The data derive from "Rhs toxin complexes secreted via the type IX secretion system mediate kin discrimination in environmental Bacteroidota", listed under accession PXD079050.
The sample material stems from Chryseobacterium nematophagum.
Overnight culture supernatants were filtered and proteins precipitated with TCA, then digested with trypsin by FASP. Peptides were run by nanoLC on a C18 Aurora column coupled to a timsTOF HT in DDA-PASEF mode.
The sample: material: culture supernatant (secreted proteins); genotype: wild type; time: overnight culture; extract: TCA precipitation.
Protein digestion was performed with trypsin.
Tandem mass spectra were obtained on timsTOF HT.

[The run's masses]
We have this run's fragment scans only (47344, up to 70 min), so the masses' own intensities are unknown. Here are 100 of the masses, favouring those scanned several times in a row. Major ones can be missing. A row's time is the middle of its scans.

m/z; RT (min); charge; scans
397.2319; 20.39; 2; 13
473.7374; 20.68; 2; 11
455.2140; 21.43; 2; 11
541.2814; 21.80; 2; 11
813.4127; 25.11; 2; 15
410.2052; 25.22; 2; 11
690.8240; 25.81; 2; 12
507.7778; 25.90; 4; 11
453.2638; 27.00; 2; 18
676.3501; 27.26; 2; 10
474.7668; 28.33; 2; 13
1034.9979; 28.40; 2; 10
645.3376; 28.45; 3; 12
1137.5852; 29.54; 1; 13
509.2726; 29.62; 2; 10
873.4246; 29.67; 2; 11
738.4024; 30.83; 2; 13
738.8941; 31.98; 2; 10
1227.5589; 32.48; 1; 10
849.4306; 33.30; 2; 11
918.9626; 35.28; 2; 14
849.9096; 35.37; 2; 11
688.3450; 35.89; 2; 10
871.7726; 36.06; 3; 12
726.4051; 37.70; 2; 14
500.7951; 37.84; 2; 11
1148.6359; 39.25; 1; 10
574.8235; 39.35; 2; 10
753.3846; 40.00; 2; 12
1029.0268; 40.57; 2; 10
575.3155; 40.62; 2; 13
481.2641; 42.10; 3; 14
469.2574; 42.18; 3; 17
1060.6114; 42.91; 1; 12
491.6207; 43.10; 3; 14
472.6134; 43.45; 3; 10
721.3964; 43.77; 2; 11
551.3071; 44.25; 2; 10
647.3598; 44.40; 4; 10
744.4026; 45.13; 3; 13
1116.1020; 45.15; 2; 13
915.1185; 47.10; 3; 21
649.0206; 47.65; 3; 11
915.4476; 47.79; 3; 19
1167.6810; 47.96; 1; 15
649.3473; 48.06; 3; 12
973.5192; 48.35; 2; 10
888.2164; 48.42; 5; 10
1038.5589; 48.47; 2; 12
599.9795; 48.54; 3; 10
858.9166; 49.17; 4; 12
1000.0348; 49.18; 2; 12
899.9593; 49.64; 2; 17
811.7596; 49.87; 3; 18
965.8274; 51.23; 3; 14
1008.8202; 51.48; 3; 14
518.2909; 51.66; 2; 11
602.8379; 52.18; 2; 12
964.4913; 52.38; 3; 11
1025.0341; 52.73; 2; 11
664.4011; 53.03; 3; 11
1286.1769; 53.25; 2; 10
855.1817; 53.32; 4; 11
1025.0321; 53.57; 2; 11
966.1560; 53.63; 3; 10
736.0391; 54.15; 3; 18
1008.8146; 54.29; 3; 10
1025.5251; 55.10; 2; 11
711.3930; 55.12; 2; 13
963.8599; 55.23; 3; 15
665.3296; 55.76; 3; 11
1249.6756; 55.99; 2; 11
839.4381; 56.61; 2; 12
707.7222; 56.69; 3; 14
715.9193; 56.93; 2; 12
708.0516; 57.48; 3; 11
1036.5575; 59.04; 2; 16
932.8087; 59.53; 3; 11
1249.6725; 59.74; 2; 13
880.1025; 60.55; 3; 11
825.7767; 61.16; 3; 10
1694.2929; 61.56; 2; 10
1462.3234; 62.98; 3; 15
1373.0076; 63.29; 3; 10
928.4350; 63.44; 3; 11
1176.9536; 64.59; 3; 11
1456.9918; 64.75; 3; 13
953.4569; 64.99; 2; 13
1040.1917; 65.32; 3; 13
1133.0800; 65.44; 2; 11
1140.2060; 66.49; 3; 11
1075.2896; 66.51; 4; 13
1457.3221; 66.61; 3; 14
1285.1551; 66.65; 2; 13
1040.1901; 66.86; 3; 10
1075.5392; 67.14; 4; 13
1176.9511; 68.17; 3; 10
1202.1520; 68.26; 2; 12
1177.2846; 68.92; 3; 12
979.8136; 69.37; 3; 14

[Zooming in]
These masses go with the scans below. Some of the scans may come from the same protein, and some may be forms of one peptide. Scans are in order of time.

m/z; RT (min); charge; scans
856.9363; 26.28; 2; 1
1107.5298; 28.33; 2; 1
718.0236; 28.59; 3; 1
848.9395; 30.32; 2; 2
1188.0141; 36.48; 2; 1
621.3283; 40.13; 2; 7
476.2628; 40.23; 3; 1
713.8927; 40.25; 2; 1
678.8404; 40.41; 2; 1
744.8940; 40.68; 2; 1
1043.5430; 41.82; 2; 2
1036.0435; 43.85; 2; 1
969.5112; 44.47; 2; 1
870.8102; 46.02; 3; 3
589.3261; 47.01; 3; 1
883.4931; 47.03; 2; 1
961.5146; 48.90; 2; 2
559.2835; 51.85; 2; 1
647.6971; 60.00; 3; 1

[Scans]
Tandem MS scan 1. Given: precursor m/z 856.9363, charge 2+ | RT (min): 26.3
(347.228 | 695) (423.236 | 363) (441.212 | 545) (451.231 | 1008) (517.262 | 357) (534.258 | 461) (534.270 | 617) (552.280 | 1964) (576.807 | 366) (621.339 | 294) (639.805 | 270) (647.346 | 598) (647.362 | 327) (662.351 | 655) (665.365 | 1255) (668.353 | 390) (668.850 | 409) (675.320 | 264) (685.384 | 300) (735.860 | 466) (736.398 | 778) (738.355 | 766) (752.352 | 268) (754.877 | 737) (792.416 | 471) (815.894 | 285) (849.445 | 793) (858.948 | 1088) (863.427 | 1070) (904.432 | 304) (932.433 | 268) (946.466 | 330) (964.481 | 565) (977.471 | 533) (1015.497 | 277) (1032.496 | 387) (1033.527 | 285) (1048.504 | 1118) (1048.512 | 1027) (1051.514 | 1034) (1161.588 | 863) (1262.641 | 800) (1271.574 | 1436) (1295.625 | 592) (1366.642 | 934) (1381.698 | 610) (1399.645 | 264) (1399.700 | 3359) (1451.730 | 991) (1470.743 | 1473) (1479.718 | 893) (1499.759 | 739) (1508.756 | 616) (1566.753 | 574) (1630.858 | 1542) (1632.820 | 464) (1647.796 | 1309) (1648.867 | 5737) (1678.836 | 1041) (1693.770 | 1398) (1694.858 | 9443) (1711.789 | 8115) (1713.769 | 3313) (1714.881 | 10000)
Fragment assignments: 347.228 is y(3) | 423.236 is a(4) | 451.231 is b(4) | 517.262 is b(10)-H2O^2 | 534.270 is b(5)-H2O | 552.280 is b(5) | 647.346 is b(6)-H2O | 662.351 is y(6) | 665.365 is b(6) | 675.320 is b(13)-NH3^2 | 685.384 is y(7)-CH4SO | 735.860 is y(14)^2 | 736.398 is b(7) | 792.416 is y(15)^2 | 863.427 is y(8) | 946.466 is b(9)-H2O | 964.481 is b(9) | 977.471 is y(9) | 1048.512 is y(10) | 1051.514 is b(10) | 1161.588 is y(11) | 1262.641 is y(12) | 1295.625 is b(12) | 1366.642 is b(13) | 1381.698 is y(13)-H2O | 1399.700 is y(13) | 1451.730 is a(14) | 1470.743 is y(14) | 1479.718 is b(14) | 1566.753 is b(15)
Proposed peptide: ELAHTIANNSPM[Oxidation]AISK
Confidence in the match: 99%
Protein: Enoyl-CoA hydratase (D1632_00905, A0A3M7LGB2)

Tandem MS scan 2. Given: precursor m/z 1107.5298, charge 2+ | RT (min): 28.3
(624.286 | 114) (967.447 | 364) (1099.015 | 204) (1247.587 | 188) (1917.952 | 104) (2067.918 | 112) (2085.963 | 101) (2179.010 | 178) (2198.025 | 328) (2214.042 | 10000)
Fragment assignments: 624.286 is b(6) | 967.447 is y(8) | 1099.015 is p-NH3^2 | 1247.587 is b(12) | 2067.918 is b(19) | 2214.042 is p
Proposed peptide: C[Carbamidomethyl]HGGIVLTASHNPPEYNGYK
Confidence in the match: 60%
Next best: none of these, probability 40%
Protein: Phospho-sugar mutase (D1632_11660, A0A3M7L8J5), if the peptide is right

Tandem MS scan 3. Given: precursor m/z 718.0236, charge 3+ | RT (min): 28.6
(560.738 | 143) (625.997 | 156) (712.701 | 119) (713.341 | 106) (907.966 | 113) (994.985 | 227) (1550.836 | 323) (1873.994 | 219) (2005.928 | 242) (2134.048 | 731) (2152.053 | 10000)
Fragment assignments: 560.738 is b(10)^2 | 994.985 is y(17)^2 | 1550.836 is y(13) | 2005.928 is b(17) | 2152.053 is p
Proposed peptide: YDEGHGFGKEPNRIELYK
Confidence in the match: 60%
Next best: none of these, probability 40%
Protein: S9 family peptidase (D1632_12775, A0A3M7L6X9), if the peptide is right

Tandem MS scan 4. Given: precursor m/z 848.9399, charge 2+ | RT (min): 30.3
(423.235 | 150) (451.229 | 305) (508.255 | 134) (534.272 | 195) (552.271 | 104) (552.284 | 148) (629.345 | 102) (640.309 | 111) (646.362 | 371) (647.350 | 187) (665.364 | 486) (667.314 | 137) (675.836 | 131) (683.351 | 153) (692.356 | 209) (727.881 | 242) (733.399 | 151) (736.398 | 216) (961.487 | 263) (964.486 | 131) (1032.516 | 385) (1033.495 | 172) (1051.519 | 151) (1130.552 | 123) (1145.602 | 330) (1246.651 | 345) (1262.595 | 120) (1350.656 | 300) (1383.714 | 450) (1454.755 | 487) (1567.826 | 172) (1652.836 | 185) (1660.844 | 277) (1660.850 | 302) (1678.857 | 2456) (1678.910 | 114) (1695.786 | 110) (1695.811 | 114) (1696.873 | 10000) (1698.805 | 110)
Against scan 1, this peptide measures about 15.99 Da lighter. Recurring here: that scan's b(4), b(5), b(6), b(7), b(9) and b(10). Moved by the same mass: that scan's b(13) to 1350.656, y(6) to 646.362, y(9) to 961.487, y(10) to 1032.516, y(11) to 1145.602.
Fragment assignments: 423.235 is a(4) | 451.229 is b(4) | 508.255 is y(10)-NH3^2 | 534.272 is b(5)-H2O | 552.284 is b(5) | 629.345 is y(6)-NH3 | 640.309 is b(12)^2 | 646.362 is y(6) | 647.350 is b(6)-H2O | 665.364 is b(6) | 667.314 is b(13)-NH3^2 | 675.836 is b(13)^2 | 683.351 is y(13)-H2O^2 | 692.356 is y(13)^2 | 727.881 is y(14)^2 | 733.399 is y(7) | 736.398 is b(7) | 961.487 is y(9) | 964.486 is b(9) | 1032.516 is y(10) | 1033.495 is b(10)-H2O | 1051.519 is b(10) | 1130.552 is b(11)-H2O | 1145.602 is y(11) | 1246.651 is y(12) | 1262.595 is b(12)-NH3 | 1350.656 is b(13) | 1383.714 is y(13) | 1454.755 is y(14) | 1567.826 is y(15) | 1696.873 is p
Proposed peptide: ELAHTIANNSPMAISK
Confidence in the match: 99%
Protein: Enoyl-CoA hydratase (D1632_00905, A0A3M7LGB2)

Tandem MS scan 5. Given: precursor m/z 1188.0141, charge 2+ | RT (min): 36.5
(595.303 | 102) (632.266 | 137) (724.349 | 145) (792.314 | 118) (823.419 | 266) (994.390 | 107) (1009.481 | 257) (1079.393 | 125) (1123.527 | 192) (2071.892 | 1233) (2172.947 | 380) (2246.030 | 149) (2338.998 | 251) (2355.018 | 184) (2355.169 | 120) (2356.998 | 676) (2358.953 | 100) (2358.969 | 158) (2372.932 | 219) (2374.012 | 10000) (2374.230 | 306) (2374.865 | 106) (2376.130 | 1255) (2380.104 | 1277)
Fragment assignments: nothing assigned
Proposed peptide: no peptide assigned
Part of the spectrum fits: NSTPTMC[Carbamidomethyl]EASTANGEVEDYAVK, 2+, precursor 1187.51. Ions: 632.266 is b(6) | 724.349 is y(6) | 823.419 is y(7) | 1009.481 is y(9) | 1123.527 is y(10) | 2071.892 is y(19) | 2172.947 is y(20)

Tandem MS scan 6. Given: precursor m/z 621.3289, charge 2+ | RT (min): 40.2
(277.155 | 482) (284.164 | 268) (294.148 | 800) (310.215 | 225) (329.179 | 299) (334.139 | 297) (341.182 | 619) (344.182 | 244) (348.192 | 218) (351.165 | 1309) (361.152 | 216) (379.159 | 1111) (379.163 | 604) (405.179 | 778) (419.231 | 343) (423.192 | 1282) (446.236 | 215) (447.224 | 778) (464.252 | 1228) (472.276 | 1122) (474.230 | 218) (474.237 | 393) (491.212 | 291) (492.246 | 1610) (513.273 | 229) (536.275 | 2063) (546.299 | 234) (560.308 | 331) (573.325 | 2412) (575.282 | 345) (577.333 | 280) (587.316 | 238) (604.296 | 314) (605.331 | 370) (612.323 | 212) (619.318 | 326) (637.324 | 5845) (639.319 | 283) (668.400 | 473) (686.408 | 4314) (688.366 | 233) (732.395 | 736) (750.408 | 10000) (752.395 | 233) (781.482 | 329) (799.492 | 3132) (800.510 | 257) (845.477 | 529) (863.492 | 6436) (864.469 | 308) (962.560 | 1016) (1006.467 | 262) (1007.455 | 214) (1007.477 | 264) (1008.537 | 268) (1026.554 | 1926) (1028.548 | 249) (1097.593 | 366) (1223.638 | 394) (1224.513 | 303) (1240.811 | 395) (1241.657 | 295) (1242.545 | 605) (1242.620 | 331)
Fragment assignments: 277.155 is internal-YL | 294.148 is y(2) | 344.182 is internal-TLE | 348.192 is internal-AYL | 351.165 is a(4) | 361.152 is b(4)-H2O | 379.159 is b(4) | 405.179 is y(3)-H2O | 423.192 is y(3) | 464.252 is a(5) | 472.276 is y(4)-CH4SO | 474.237 is b(5)-H2O | 492.246 is b(5) | 536.275 is y(4) | 573.325 is y(5)-CH4SO | 577.333 is a(6) | 587.316 is b(6)-H2O | 605.331 is b(6) | 612.323 is p-H2O^2 | 619.318 is y(5)-H2O | 637.324 is y(5) | 686.408 is y(6)-CH4SO | 688.366 is b(7)-H2O | 732.395 is y(6)-H2O | 750.408 is y(6) | 799.492 is y(7)-CH4SO | 845.477 is y(7)-H2O | 863.492 is y(7) | 962.560 is y(8)-CH4SO | 1008.537 is y(8)-H2O | 1026.554 is y(8) | 1097.593 is y(9)
Proposed peptide: SGAYLLTLEM[Oxidation]K
Confidence in the match: 99%
Protein: T9SS C-terminal target domain-containing protein (D1632_13485, A0A3M7L789)

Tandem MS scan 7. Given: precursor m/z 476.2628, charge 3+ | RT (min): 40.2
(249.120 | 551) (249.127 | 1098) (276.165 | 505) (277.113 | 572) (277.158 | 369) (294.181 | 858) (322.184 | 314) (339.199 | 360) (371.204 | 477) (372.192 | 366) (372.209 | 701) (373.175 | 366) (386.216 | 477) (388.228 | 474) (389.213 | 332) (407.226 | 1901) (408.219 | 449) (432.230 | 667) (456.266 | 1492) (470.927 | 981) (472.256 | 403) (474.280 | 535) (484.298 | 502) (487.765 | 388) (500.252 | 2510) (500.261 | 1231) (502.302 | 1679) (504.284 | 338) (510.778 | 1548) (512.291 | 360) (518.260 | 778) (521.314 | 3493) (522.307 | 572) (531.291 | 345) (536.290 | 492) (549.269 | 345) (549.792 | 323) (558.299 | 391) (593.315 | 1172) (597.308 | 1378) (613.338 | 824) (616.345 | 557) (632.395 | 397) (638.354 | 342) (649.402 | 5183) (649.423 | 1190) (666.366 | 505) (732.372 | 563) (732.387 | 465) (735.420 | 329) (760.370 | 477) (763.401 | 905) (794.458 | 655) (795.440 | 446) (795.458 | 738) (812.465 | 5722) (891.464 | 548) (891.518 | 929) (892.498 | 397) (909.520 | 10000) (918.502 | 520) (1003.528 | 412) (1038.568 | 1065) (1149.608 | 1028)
Fragment assignments: 277.158 is y(2)-NH3 | 294.181 is y(2) | 371.204 is b(3)-H2O | 372.192 is b(3)-NH3 | 389.213 is b(3) | 408.219 is y(3) | 500.252 is b(4)-H2O | 502.302 is internal-PYKI | 504.284 is y(4)-NH3 | 510.778 is y(8)-H2O^2 | 518.260 is b(4) | 521.314 is y(4) | 558.299 is b(9)-H2O^2 | 593.315 is y(9)^2 | 597.308 is b(5)-H2O | 616.345 is internal-PYKIN | 649.402 is y(5) | 760.370 is b(6)-H2O | 795.440 is y(6)-NH3 | 812.465 is y(6) | 892.498 is y(7)-NH3 | 909.520 is y(7) | 1038.568 is y(8)
Proposed peptide: QIFEPYKINFK
Confidence in the match: 99%
Protein: S9 family peptidase (D1632_12775, A0A3M7L6X9)

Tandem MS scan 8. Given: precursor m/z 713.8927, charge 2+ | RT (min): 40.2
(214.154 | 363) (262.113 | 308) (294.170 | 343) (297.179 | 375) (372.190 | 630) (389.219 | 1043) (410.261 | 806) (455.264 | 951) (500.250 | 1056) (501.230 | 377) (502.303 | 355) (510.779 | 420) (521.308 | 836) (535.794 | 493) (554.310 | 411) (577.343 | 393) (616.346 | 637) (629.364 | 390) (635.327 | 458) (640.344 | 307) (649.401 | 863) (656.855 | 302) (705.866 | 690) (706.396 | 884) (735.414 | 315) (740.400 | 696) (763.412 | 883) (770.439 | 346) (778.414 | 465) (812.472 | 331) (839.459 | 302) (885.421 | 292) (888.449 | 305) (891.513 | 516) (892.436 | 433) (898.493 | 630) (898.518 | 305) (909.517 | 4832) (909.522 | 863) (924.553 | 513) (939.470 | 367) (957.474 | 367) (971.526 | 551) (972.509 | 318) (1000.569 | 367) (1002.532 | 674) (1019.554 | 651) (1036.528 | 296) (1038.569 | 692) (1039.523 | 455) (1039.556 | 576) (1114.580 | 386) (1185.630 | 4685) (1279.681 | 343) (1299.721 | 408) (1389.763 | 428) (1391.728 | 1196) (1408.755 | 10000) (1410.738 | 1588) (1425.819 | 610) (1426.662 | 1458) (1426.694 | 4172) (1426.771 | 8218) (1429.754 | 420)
The same neutral mass as scan 7, in a different charge state and at about the same time. Recurring here: scan 7's b(3), y(4), y(5), y(6), y(7) and y(8).
Fragment assignments: 214.154 is a(2) | 372.190 is b(3)-NH3 | 389.219 is b(3) | 455.264 is y(7)^2 | 500.250 is b(4)-H2O | 501.230 is b(4)-NH3 | 502.303 is internal-PYKI | 510.779 is y(8)-H2O^2 | 521.308 is y(4) | 616.346 is internal-PYKIN | 649.401 is y(5) | 763.412 is internal-PYKINF | 812.472 is y(6) | 888.449 is b(7)-H2O | 909.517 is y(7) | 1002.532 is b(8)-NH3 | 1019.554 is b(8) | 1038.569 is y(8) | 1185.630 is y(9) | 1426.771 is p
Proposed peptide: QIFEPYKINFK
Confidence in the match: 99%
Protein: S9 family peptidase (D1632_12775, A0A3M7L6X9)

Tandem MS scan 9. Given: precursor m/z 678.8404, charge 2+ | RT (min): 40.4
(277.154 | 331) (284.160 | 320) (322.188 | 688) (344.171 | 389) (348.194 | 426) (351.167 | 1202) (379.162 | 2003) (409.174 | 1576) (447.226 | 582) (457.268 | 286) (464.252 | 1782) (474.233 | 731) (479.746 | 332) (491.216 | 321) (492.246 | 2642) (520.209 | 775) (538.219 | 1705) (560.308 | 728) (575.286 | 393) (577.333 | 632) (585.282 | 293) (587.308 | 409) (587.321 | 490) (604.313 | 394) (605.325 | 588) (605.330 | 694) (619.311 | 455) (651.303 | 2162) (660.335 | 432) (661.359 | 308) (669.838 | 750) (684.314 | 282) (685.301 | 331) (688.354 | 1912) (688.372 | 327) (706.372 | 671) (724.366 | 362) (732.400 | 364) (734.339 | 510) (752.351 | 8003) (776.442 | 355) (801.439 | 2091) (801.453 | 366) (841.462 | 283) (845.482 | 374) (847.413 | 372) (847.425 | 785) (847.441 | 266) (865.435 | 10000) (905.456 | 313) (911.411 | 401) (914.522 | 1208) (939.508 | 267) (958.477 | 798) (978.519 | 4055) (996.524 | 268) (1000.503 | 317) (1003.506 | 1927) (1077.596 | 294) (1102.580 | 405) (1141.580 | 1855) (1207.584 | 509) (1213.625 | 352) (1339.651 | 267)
Compared with scan 6, this peptide measures about 115.02 Da heavier. The peaks in common include scan 6's b(4), b(5) and b(6). Shifted by that mass: scan 6's y(2) to 409.174 (y(3) here), y(3) to 538.219 (y(4) here), y(4) to 651.303 (y(5) here), y(5) to 752.351 (y(6) here), y(6) to 865.435 (y(7) here).
Fragment assignments: 277.154 is internal-YL | 348.194 is internal-AYL | 351.167 is a(4) | 379.162 is b(4) | 409.174 is y(3) | 457.268 is internal-LTLE | 464.252 is a(5) | 474.233 is b(5)-H2O | 491.216 is internal-TLEM[Oxidation] | 492.246 is b(5) | 520.209 is y(4)-H2O | 538.219 is y(4) | 577.333 is a(6) | 587.308 is y(5)-CH4SO | 587.321 is b(6)-H2O | 605.330 is b(6) | 651.303 is y(5) | 669.838 is p-H2O^2 | 688.354 is y(6)-CH4SO | 688.372 is b(7)-H2O | 706.372 is b(7) | 734.339 is y(6)-H2O | 752.351 is y(6) | 801.439 is y(7)-CH4SO | 801.453 is b(8)-H2O | 847.425 is y(7)-H2O | 865.435 is y(7) | 914.522 is y(8)-CH4SO | 978.519 is y(8) | 1141.580 is y(9)
Proposed peptide: SGAYLLTLEM[Oxidation]KD
Confidence in the match: 99%
Protein: T9SS C-terminal target domain-containing protein (D1632_13485, A0A3M7L789)

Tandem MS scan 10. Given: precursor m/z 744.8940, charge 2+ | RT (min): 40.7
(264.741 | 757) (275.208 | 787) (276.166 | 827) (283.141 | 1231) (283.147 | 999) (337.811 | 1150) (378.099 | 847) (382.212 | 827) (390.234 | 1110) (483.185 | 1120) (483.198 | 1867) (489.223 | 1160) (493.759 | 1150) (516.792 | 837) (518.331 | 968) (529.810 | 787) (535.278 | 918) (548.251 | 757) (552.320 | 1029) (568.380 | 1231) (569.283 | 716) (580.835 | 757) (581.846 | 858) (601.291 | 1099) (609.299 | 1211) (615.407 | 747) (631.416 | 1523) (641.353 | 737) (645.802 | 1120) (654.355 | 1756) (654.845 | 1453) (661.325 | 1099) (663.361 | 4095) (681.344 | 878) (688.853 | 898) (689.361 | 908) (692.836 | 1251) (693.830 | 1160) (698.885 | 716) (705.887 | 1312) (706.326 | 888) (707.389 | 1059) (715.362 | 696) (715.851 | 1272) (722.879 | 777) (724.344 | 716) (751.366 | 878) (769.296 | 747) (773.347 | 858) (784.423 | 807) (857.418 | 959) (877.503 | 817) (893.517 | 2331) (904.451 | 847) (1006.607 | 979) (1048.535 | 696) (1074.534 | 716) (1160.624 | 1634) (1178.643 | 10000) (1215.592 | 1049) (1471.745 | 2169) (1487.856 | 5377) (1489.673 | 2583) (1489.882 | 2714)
Fragment assignments: 275.208 is y(2) | 283.147 is a(2) | 390.234 is y(3) | 483.185 is b(4) | 518.331 is y(4) | 631.416 is y(5) | 654.355 is y(11)-H2O^2 | 654.845 is y(11)-NH3^2 | 663.361 is y(11)^2 | 893.517 is y(7) | 1006.607 is y(8) | 1160.624 is y(10)-H2O | 1178.643 is y(10)
Proposed peptide: YFGDLFDLKDKK
Confidence in the match: 99%
Protein: Enoyl-CoA hydratase (D1632_00905, A0A3M7LGB2)

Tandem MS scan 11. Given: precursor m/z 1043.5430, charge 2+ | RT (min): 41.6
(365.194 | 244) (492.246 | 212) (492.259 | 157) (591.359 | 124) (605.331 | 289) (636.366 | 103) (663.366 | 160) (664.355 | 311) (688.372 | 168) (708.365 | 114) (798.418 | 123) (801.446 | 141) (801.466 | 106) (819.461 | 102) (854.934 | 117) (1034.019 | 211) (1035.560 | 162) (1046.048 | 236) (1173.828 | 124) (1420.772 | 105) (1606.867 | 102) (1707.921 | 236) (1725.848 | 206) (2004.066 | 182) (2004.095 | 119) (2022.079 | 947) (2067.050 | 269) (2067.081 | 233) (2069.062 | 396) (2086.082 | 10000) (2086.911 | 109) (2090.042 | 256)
Compared with scan 9, this peptide measures about 729.41 Da heavier. Shared peaks include scan 9's b(5) and b(6). Shifted by that mass: scan 9's y(8) to 1707.921 (y(15) here).
Fragment assignments: 492.246 is b(5) | 605.331 is b(6) | 688.372 is b(7)-H2O | 801.446 is b(8)-H2O | 819.461 is b(8) | 1707.921 is y(15) | 1725.848 is b(16) | 2086.082 is p
Proposed peptide: SGAYLLTLEM[Oxidation]KDGTTQTIK
Confidence in the match: 90%
Protein: T9SS C-terminal target domain-containing protein (D1632_13485, A0A3M7L789)

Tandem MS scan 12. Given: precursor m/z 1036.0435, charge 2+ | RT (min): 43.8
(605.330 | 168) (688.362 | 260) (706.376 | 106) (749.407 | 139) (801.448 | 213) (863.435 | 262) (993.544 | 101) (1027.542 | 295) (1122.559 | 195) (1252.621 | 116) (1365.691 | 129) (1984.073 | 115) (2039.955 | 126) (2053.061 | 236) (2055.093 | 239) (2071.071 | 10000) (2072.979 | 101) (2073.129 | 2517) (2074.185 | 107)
Against scan 9, this peptide measures about 714.41 Da heavier. The peaks in common include scan 9's b(6) and b(7). Shifted by that mass: scan 9's y(4) to 1252.621 (y(11) here), y(5) to 1365.691 (y(12) here).
Fragment assignments: 605.330 is b(6) | 688.362 is b(7)-H2O | 706.376 is b(7) | 749.407 is y(7) | 801.448 is b(8)-H2O | 1252.621 is y(11) | 1365.691 is y(12) | 2071.071 is p
Proposed peptide: SGAYLLTLEMKDGTTQ[Deamidated]TIK
Confidence in the match: 50%
Next best: none of these, probability 50%
Protein: T9SS C-terminal target domain-containing protein (D1632_13485, A0A3M7L789), if the peptide is right

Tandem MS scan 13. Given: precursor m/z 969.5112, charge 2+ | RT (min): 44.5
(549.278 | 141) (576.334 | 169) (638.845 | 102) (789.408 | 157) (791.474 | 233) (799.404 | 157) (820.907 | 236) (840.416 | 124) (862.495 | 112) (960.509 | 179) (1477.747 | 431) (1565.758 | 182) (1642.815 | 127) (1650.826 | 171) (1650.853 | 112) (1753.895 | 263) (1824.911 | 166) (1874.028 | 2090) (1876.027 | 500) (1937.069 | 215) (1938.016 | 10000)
Fragment assignments: 638.845 is y(12)^2 | 791.474 is y(7) | 799.404 is b(8) | 820.907 is y(16)^2 | 862.495 is y(8) | 960.509 is p-H2O^2 | 1477.747 is y(15) | 1565.758 is b(16) | 1753.895 is y(17) | 1824.911 is y(18) | 1938.016 is p
Proposed peptide: IAIYGGSHGGYATLM[Oxidation]GLIK
Confidence in the match: 90%
Protein: S9 family peptidase (D1632_12775, A0A3M7L6X9)

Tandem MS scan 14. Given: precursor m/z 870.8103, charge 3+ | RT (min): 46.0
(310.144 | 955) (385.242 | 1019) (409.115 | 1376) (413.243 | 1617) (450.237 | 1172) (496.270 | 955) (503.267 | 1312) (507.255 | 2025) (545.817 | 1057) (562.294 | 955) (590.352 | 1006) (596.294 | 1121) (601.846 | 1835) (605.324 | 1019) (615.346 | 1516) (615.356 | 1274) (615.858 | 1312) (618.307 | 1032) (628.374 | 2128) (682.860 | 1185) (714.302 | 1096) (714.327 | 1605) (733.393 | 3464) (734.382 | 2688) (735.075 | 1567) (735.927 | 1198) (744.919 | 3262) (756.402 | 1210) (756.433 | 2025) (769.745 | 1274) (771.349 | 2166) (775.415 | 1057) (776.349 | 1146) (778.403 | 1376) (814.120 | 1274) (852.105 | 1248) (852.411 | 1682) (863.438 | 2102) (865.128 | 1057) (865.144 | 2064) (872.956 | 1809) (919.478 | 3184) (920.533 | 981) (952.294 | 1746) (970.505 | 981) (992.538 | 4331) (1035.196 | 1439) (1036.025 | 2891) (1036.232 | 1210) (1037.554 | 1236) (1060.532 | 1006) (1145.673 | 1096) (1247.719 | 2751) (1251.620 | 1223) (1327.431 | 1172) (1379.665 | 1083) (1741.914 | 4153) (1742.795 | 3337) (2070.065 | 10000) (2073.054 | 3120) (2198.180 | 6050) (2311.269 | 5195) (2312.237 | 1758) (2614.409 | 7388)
Fragment assignments: 413.243 is b(4) | 496.270 is y(9)^2 | 590.352 is y(5) | 615.346 is b(12)-NH3^2 | 628.374 is b(6) | 682.860 is y(12)^2 | 733.393 is y(13)^2 | 735.927 is b(14)-H2O^2 | 744.919 is b(14)^2 | 756.433 is b(8) | 863.438 is y(8) | 865.128 is p-NH3^3 | 919.478 is b(9) | 1145.673 is b(11) | 1251.620 is y(11) | 2070.065 is y(19) | 2198.180 is y(20) | 2311.269 is y(21)
Proposed peptide: LGELKSGAYLLTLEMKDGTTQTIK
Confidence in the match: 99%
Protein: T9SS C-terminal target domain-containing protein (D1632_13485, A0A3M7L789)

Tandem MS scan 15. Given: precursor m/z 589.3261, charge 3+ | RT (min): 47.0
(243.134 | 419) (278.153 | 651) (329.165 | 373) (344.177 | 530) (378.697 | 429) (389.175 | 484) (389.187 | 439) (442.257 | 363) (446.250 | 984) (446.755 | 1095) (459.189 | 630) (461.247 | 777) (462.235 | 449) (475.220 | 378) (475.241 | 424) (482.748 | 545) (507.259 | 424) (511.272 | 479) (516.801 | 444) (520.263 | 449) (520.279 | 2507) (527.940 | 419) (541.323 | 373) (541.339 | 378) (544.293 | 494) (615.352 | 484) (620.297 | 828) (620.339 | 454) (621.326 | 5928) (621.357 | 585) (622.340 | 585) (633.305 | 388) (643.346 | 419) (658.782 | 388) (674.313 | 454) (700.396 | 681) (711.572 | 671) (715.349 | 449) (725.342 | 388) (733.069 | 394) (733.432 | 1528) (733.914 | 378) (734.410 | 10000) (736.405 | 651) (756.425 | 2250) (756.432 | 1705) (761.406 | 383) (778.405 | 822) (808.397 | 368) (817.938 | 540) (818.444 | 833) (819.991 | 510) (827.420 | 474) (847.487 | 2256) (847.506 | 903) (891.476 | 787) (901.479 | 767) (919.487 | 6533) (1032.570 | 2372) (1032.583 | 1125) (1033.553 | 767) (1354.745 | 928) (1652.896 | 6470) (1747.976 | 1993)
Fragment assignments: 243.134 is internal-EL | 278.153 is y(2) | 389.187 is y(3)-H2O | 475.220 is internal-TLEM | 520.279 is y(4) | 621.326 is y(5) | 733.914 is y(13)^2 | 734.410 is y(6) | 736.405 is b(14)-NH3^2 | 756.425 is b(8) | 817.938 is y(15)-H2O^2 | 818.444 is y(15)-H2O^2 isotope | 847.487 is y(7) | 901.479 is b(9)-H2O | 919.487 is b(9) | 1032.570 is b(10) | 1652.896 is y(15)
Proposed peptide: LGELKSGAYLLTLEMK
Confidence in the match: 99%
Protein: T9SS C-terminal target domain-containing protein (D1632_13485, A0A3M7L789)

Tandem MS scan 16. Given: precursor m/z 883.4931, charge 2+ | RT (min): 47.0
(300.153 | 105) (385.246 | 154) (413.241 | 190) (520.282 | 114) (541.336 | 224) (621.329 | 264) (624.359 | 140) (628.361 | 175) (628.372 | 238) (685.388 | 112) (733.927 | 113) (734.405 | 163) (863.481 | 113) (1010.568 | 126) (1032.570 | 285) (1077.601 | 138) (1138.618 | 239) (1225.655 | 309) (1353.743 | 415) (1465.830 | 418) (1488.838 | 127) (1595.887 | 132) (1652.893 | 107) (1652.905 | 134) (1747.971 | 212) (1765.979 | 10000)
The same neutral mass as scan 15, in a different charge state and at about the same time. The peaks in common include scan 15's b(10), y(4), y(5), y(6), y(13)^2 and y(15).
Fragment assignments: 300.153 is b(3) | 385.246 is a(4) | 413.241 is b(4) | 520.282 is y(4) | 541.336 is b(5) | 621.329 is y(5) | 628.361 is b(6) | 685.388 is b(7) | 733.927 is y(13)^2 | 734.405 is y(6) | 1010.568 is y(8) | 1032.570 is b(10) | 1138.618 is y(10) | 1225.655 is y(11) | 1353.743 is y(12) | 1488.838 is b(14) | 1595.887 is y(14) | 1652.893 is y(15) | 1765.979 is p
Proposed peptide: LGELKSGAYLLTLEMK
Confidence in the match: 99%
Protein: T9SS C-terminal target domain-containing protein (D1632_13485, A0A3M7L789)

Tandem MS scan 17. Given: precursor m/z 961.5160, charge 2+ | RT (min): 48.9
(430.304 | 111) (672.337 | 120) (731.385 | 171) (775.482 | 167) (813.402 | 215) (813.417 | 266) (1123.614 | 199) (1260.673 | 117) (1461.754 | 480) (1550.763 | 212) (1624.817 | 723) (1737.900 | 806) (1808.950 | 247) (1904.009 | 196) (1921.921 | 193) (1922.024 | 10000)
Against scan 13, the neutral mass is about 15.99 Da lighter. Moved by the same mass: scan 13's y(7) to 775.482, y(15) to 1461.754, y(17) to 1737.900, y(18) to 1808.950.
Fragment assignments: 430.304 is y(4) | 672.337 is b(14)-H2O^2 | 731.385 is y(15)^2 | 775.482 is y(7) | 1123.614 is y(11) | 1260.673 is y(12) | 1461.754 is y(15) | 1624.817 is y(16) | 1737.900 is y(17) | 1808.950 is y(18) | 1922.024 is p
Proposed peptide: IAIYGGSHGGYATLMGLIK
Confidence in the match: 90%
Protein: S9 family peptidase (D1632_12775, A0A3M7L6X9)

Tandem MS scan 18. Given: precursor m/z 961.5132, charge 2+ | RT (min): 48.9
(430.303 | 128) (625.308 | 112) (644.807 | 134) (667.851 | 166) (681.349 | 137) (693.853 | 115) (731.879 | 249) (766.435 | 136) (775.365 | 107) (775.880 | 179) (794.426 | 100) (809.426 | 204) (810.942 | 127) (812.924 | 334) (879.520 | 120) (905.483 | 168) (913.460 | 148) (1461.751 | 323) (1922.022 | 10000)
Fragment assignments: 430.303 is y(4) | 681.349 is b(14)^2 | 693.853 is y(14)-H2O^2 | 775.365 is b(16)^2 | 812.924 is y(16)^2 | 913.460 is b(10) | 1461.751 is y(15) | 1922.022 is p
Proposed peptide: IAIYGGSHGGYATLMGLIK
Confidence in the match: 90%
Protein: S9 family peptidase (D1632_12775, A0A3M7L6X9)

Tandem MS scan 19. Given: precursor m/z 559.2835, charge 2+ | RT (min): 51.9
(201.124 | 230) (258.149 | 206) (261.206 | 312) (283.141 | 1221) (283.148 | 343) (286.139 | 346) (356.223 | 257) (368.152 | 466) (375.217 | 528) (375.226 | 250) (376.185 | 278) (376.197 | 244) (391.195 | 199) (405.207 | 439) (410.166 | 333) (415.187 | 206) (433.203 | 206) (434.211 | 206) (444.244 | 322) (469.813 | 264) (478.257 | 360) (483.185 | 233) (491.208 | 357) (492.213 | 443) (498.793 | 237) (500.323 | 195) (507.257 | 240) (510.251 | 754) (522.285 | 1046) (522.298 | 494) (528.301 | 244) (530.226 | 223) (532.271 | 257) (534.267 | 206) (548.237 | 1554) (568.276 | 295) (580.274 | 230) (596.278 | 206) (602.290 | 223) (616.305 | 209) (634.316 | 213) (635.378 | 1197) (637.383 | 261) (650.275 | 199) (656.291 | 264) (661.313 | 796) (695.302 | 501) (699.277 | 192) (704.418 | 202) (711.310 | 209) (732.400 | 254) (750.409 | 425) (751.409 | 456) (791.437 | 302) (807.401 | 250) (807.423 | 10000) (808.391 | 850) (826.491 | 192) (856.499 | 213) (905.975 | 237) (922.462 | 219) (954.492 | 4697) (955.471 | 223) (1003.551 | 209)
Compared with scan 10, this peptide measures about 371.22 Da lighter. The peaks in common include that scan's b(4). Moved by the same mass: that scan's y(7) to 522.298 (y(4) here), y(8) to 635.378 (y(5) here), y(10) to 807.423 (y(7) here).
Fragment assignments: 283.141 is a(2) | 286.139 is internal-GDL | 375.226 is y(3) | 376.185 is internal-DLF | 483.185 is b(4) | 522.298 is y(4) | 568.276 is a(5) | 596.278 is b(5) | 635.378 is y(5) | 732.400 is y(6)-H2O | 750.409 is y(6) | 807.423 is y(7) | 954.492 is y(8)
Proposed peptide: YFGDLFDLK
Confidence in the match: 99%
Protein: Enoyl-CoA hydratase (D1632_00905, A0A3M7LGB2)

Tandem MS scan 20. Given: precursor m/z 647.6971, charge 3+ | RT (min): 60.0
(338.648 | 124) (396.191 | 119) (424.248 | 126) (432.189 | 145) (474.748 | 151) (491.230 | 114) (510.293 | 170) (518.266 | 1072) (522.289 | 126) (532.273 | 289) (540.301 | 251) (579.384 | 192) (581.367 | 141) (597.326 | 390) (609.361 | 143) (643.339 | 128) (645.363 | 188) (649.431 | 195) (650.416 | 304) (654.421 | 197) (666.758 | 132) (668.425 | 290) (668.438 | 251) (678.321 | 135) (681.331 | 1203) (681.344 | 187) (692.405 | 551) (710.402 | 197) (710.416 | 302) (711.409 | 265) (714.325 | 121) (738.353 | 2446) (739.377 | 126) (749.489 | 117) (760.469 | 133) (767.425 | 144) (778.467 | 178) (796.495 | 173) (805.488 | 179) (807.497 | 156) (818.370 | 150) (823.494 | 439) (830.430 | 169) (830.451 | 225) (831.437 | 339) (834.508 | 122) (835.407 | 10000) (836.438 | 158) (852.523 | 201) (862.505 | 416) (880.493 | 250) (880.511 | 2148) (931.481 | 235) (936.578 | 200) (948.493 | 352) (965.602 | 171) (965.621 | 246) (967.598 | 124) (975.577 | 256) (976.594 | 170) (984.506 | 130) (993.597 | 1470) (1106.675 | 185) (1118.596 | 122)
Fragment assignments: 432.189 is internal-PGYGG | 474.748 is y(9)^2 | 510.293 is b(5) | 518.266 is y(5) | 522.289 is y(10)-H2O^2 | 540.301 is internal-PEVTL | 581.367 is a(6) | 597.326 is internal-PEVTLG | 609.361 is b(6) | 681.331 is y(6) | 692.405 is b(7)-H2O | 710.402 is b(7) | 738.353 is y(7) | 805.488 is b(8)-H2O | 818.370 is y(8)-NH3 | 823.494 is b(8) | 835.407 is y(8) | 852.523 is a(9) | 862.505 is b(9)-H2O | 880.511 is b(9) | 948.493 is y(9) | 965.602 is a(10) | 975.577 is b(10)-H2O | 993.597 is b(10) | 1106.675 is b(11) | 1118.596 is y(11)
Proposed peptide: LGLPEVTLGLIPGYGGTQR
Confidence in the match: 99%
Protein: Enoyl-CoA hydratase (D1632_00905, A0A3M7LGB2)

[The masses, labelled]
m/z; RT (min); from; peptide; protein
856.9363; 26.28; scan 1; ELAHTIANNSPM[Oxidation]AISK; Enoyl-CoA hydratase (A0A3M7LGB2)
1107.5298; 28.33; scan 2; C[Carbamidomethyl]HGGIVLTASHNPPEYNGYK (uncertain); Phospho-sugar mutase (A0A3M7L8J5), if the peptide is right
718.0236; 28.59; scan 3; YDEGHGFGKEPNRIELYK (uncertain); S9 family peptidase (A0A3M7L6X9), if the peptide is right
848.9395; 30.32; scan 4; ELAHTIANNSPMAISK; Enoyl-CoA hydratase (A0A3M7LGB2)
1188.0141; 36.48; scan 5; not assigned; -
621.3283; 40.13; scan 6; SGAYLLTLEM[Oxidation]K; T9SS C-terminal target domain-containing protein (A0A3M7L789)
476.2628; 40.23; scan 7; QIFEPYKINFK; S9 family peptidase (A0A3M7L6X9)
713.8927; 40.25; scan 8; QIFEPYKINFK; S9 family peptidase (A0A3M7L6X9)
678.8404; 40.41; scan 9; SGAYLLTLEM[Oxidation]KD; T9SS C-terminal target domain-containing protein (A0A3M7L789)
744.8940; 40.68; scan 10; YFGDLFDLKDKK; Enoyl-CoA hydratase (A0A3M7LGB2)
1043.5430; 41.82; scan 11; SGAYLLTLEM[Oxidation]KDGTTQTIK; T9SS C-terminal target domain-containing protein (A0A3M7L789)
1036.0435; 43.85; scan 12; SGAYLLTLEMKDGTTQ[Deamidated]TIK (uncertain); T9SS C-terminal target domain-containing protein (A0A3M7L789), if the peptide is right
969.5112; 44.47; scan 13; IAIYGGSHGGYATLM[Oxidation]GLIK; S9 family peptidase (A0A3M7L6X9)
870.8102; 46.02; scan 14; LGELKSGAYLLTLEMKDGTTQTIK; T9SS C-terminal target domain-containing protein (A0A3M7L789)
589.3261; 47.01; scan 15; LGELKSGAYLLTLEMK; T9SS C-terminal target domain-containing protein (A0A3M7L789)
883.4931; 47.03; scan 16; LGELKSGAYLLTLEMK; T9SS C-terminal target domain-containing protein (A0A3M7L789)
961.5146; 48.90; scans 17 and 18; IAIYGGSHGGYATLMGLIK; S9 family peptidase (A0A3M7L6X9)
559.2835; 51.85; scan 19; YFGDLFDLK; Enoyl-CoA hydratase (A0A3M7LGB2)
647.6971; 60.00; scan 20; LGLPEVTLGLIPGYGGTQR; Enoyl-CoA hydratase (A0A3M7LGB2)

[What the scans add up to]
- Scans 1, 4, 10, 19 and 20: 4 peptides of Enoyl-CoA hydratase (D1632_00905, A0A3M7LGB2). These scans cover residues 131-149, 195-210 and 230-241 of its 255 residues.
- Scans 6, 9, 11, 14, 15 and 16: 5 peptides of T9SS C-terminal target domain-containing protein (D1632_13485, A0A3M7L789). These scans cover residues 129-152 of its 156 residues. Scan 12 may belong here too.
- Scans 7, 8, 13, 17 and 18: 2 peptides of S9 family peptidase (D1632_12775, A0A3M7L6X9). These scans cover residues 181-191 and 518-536 of its 668 residues. Scan 3 may belong here too.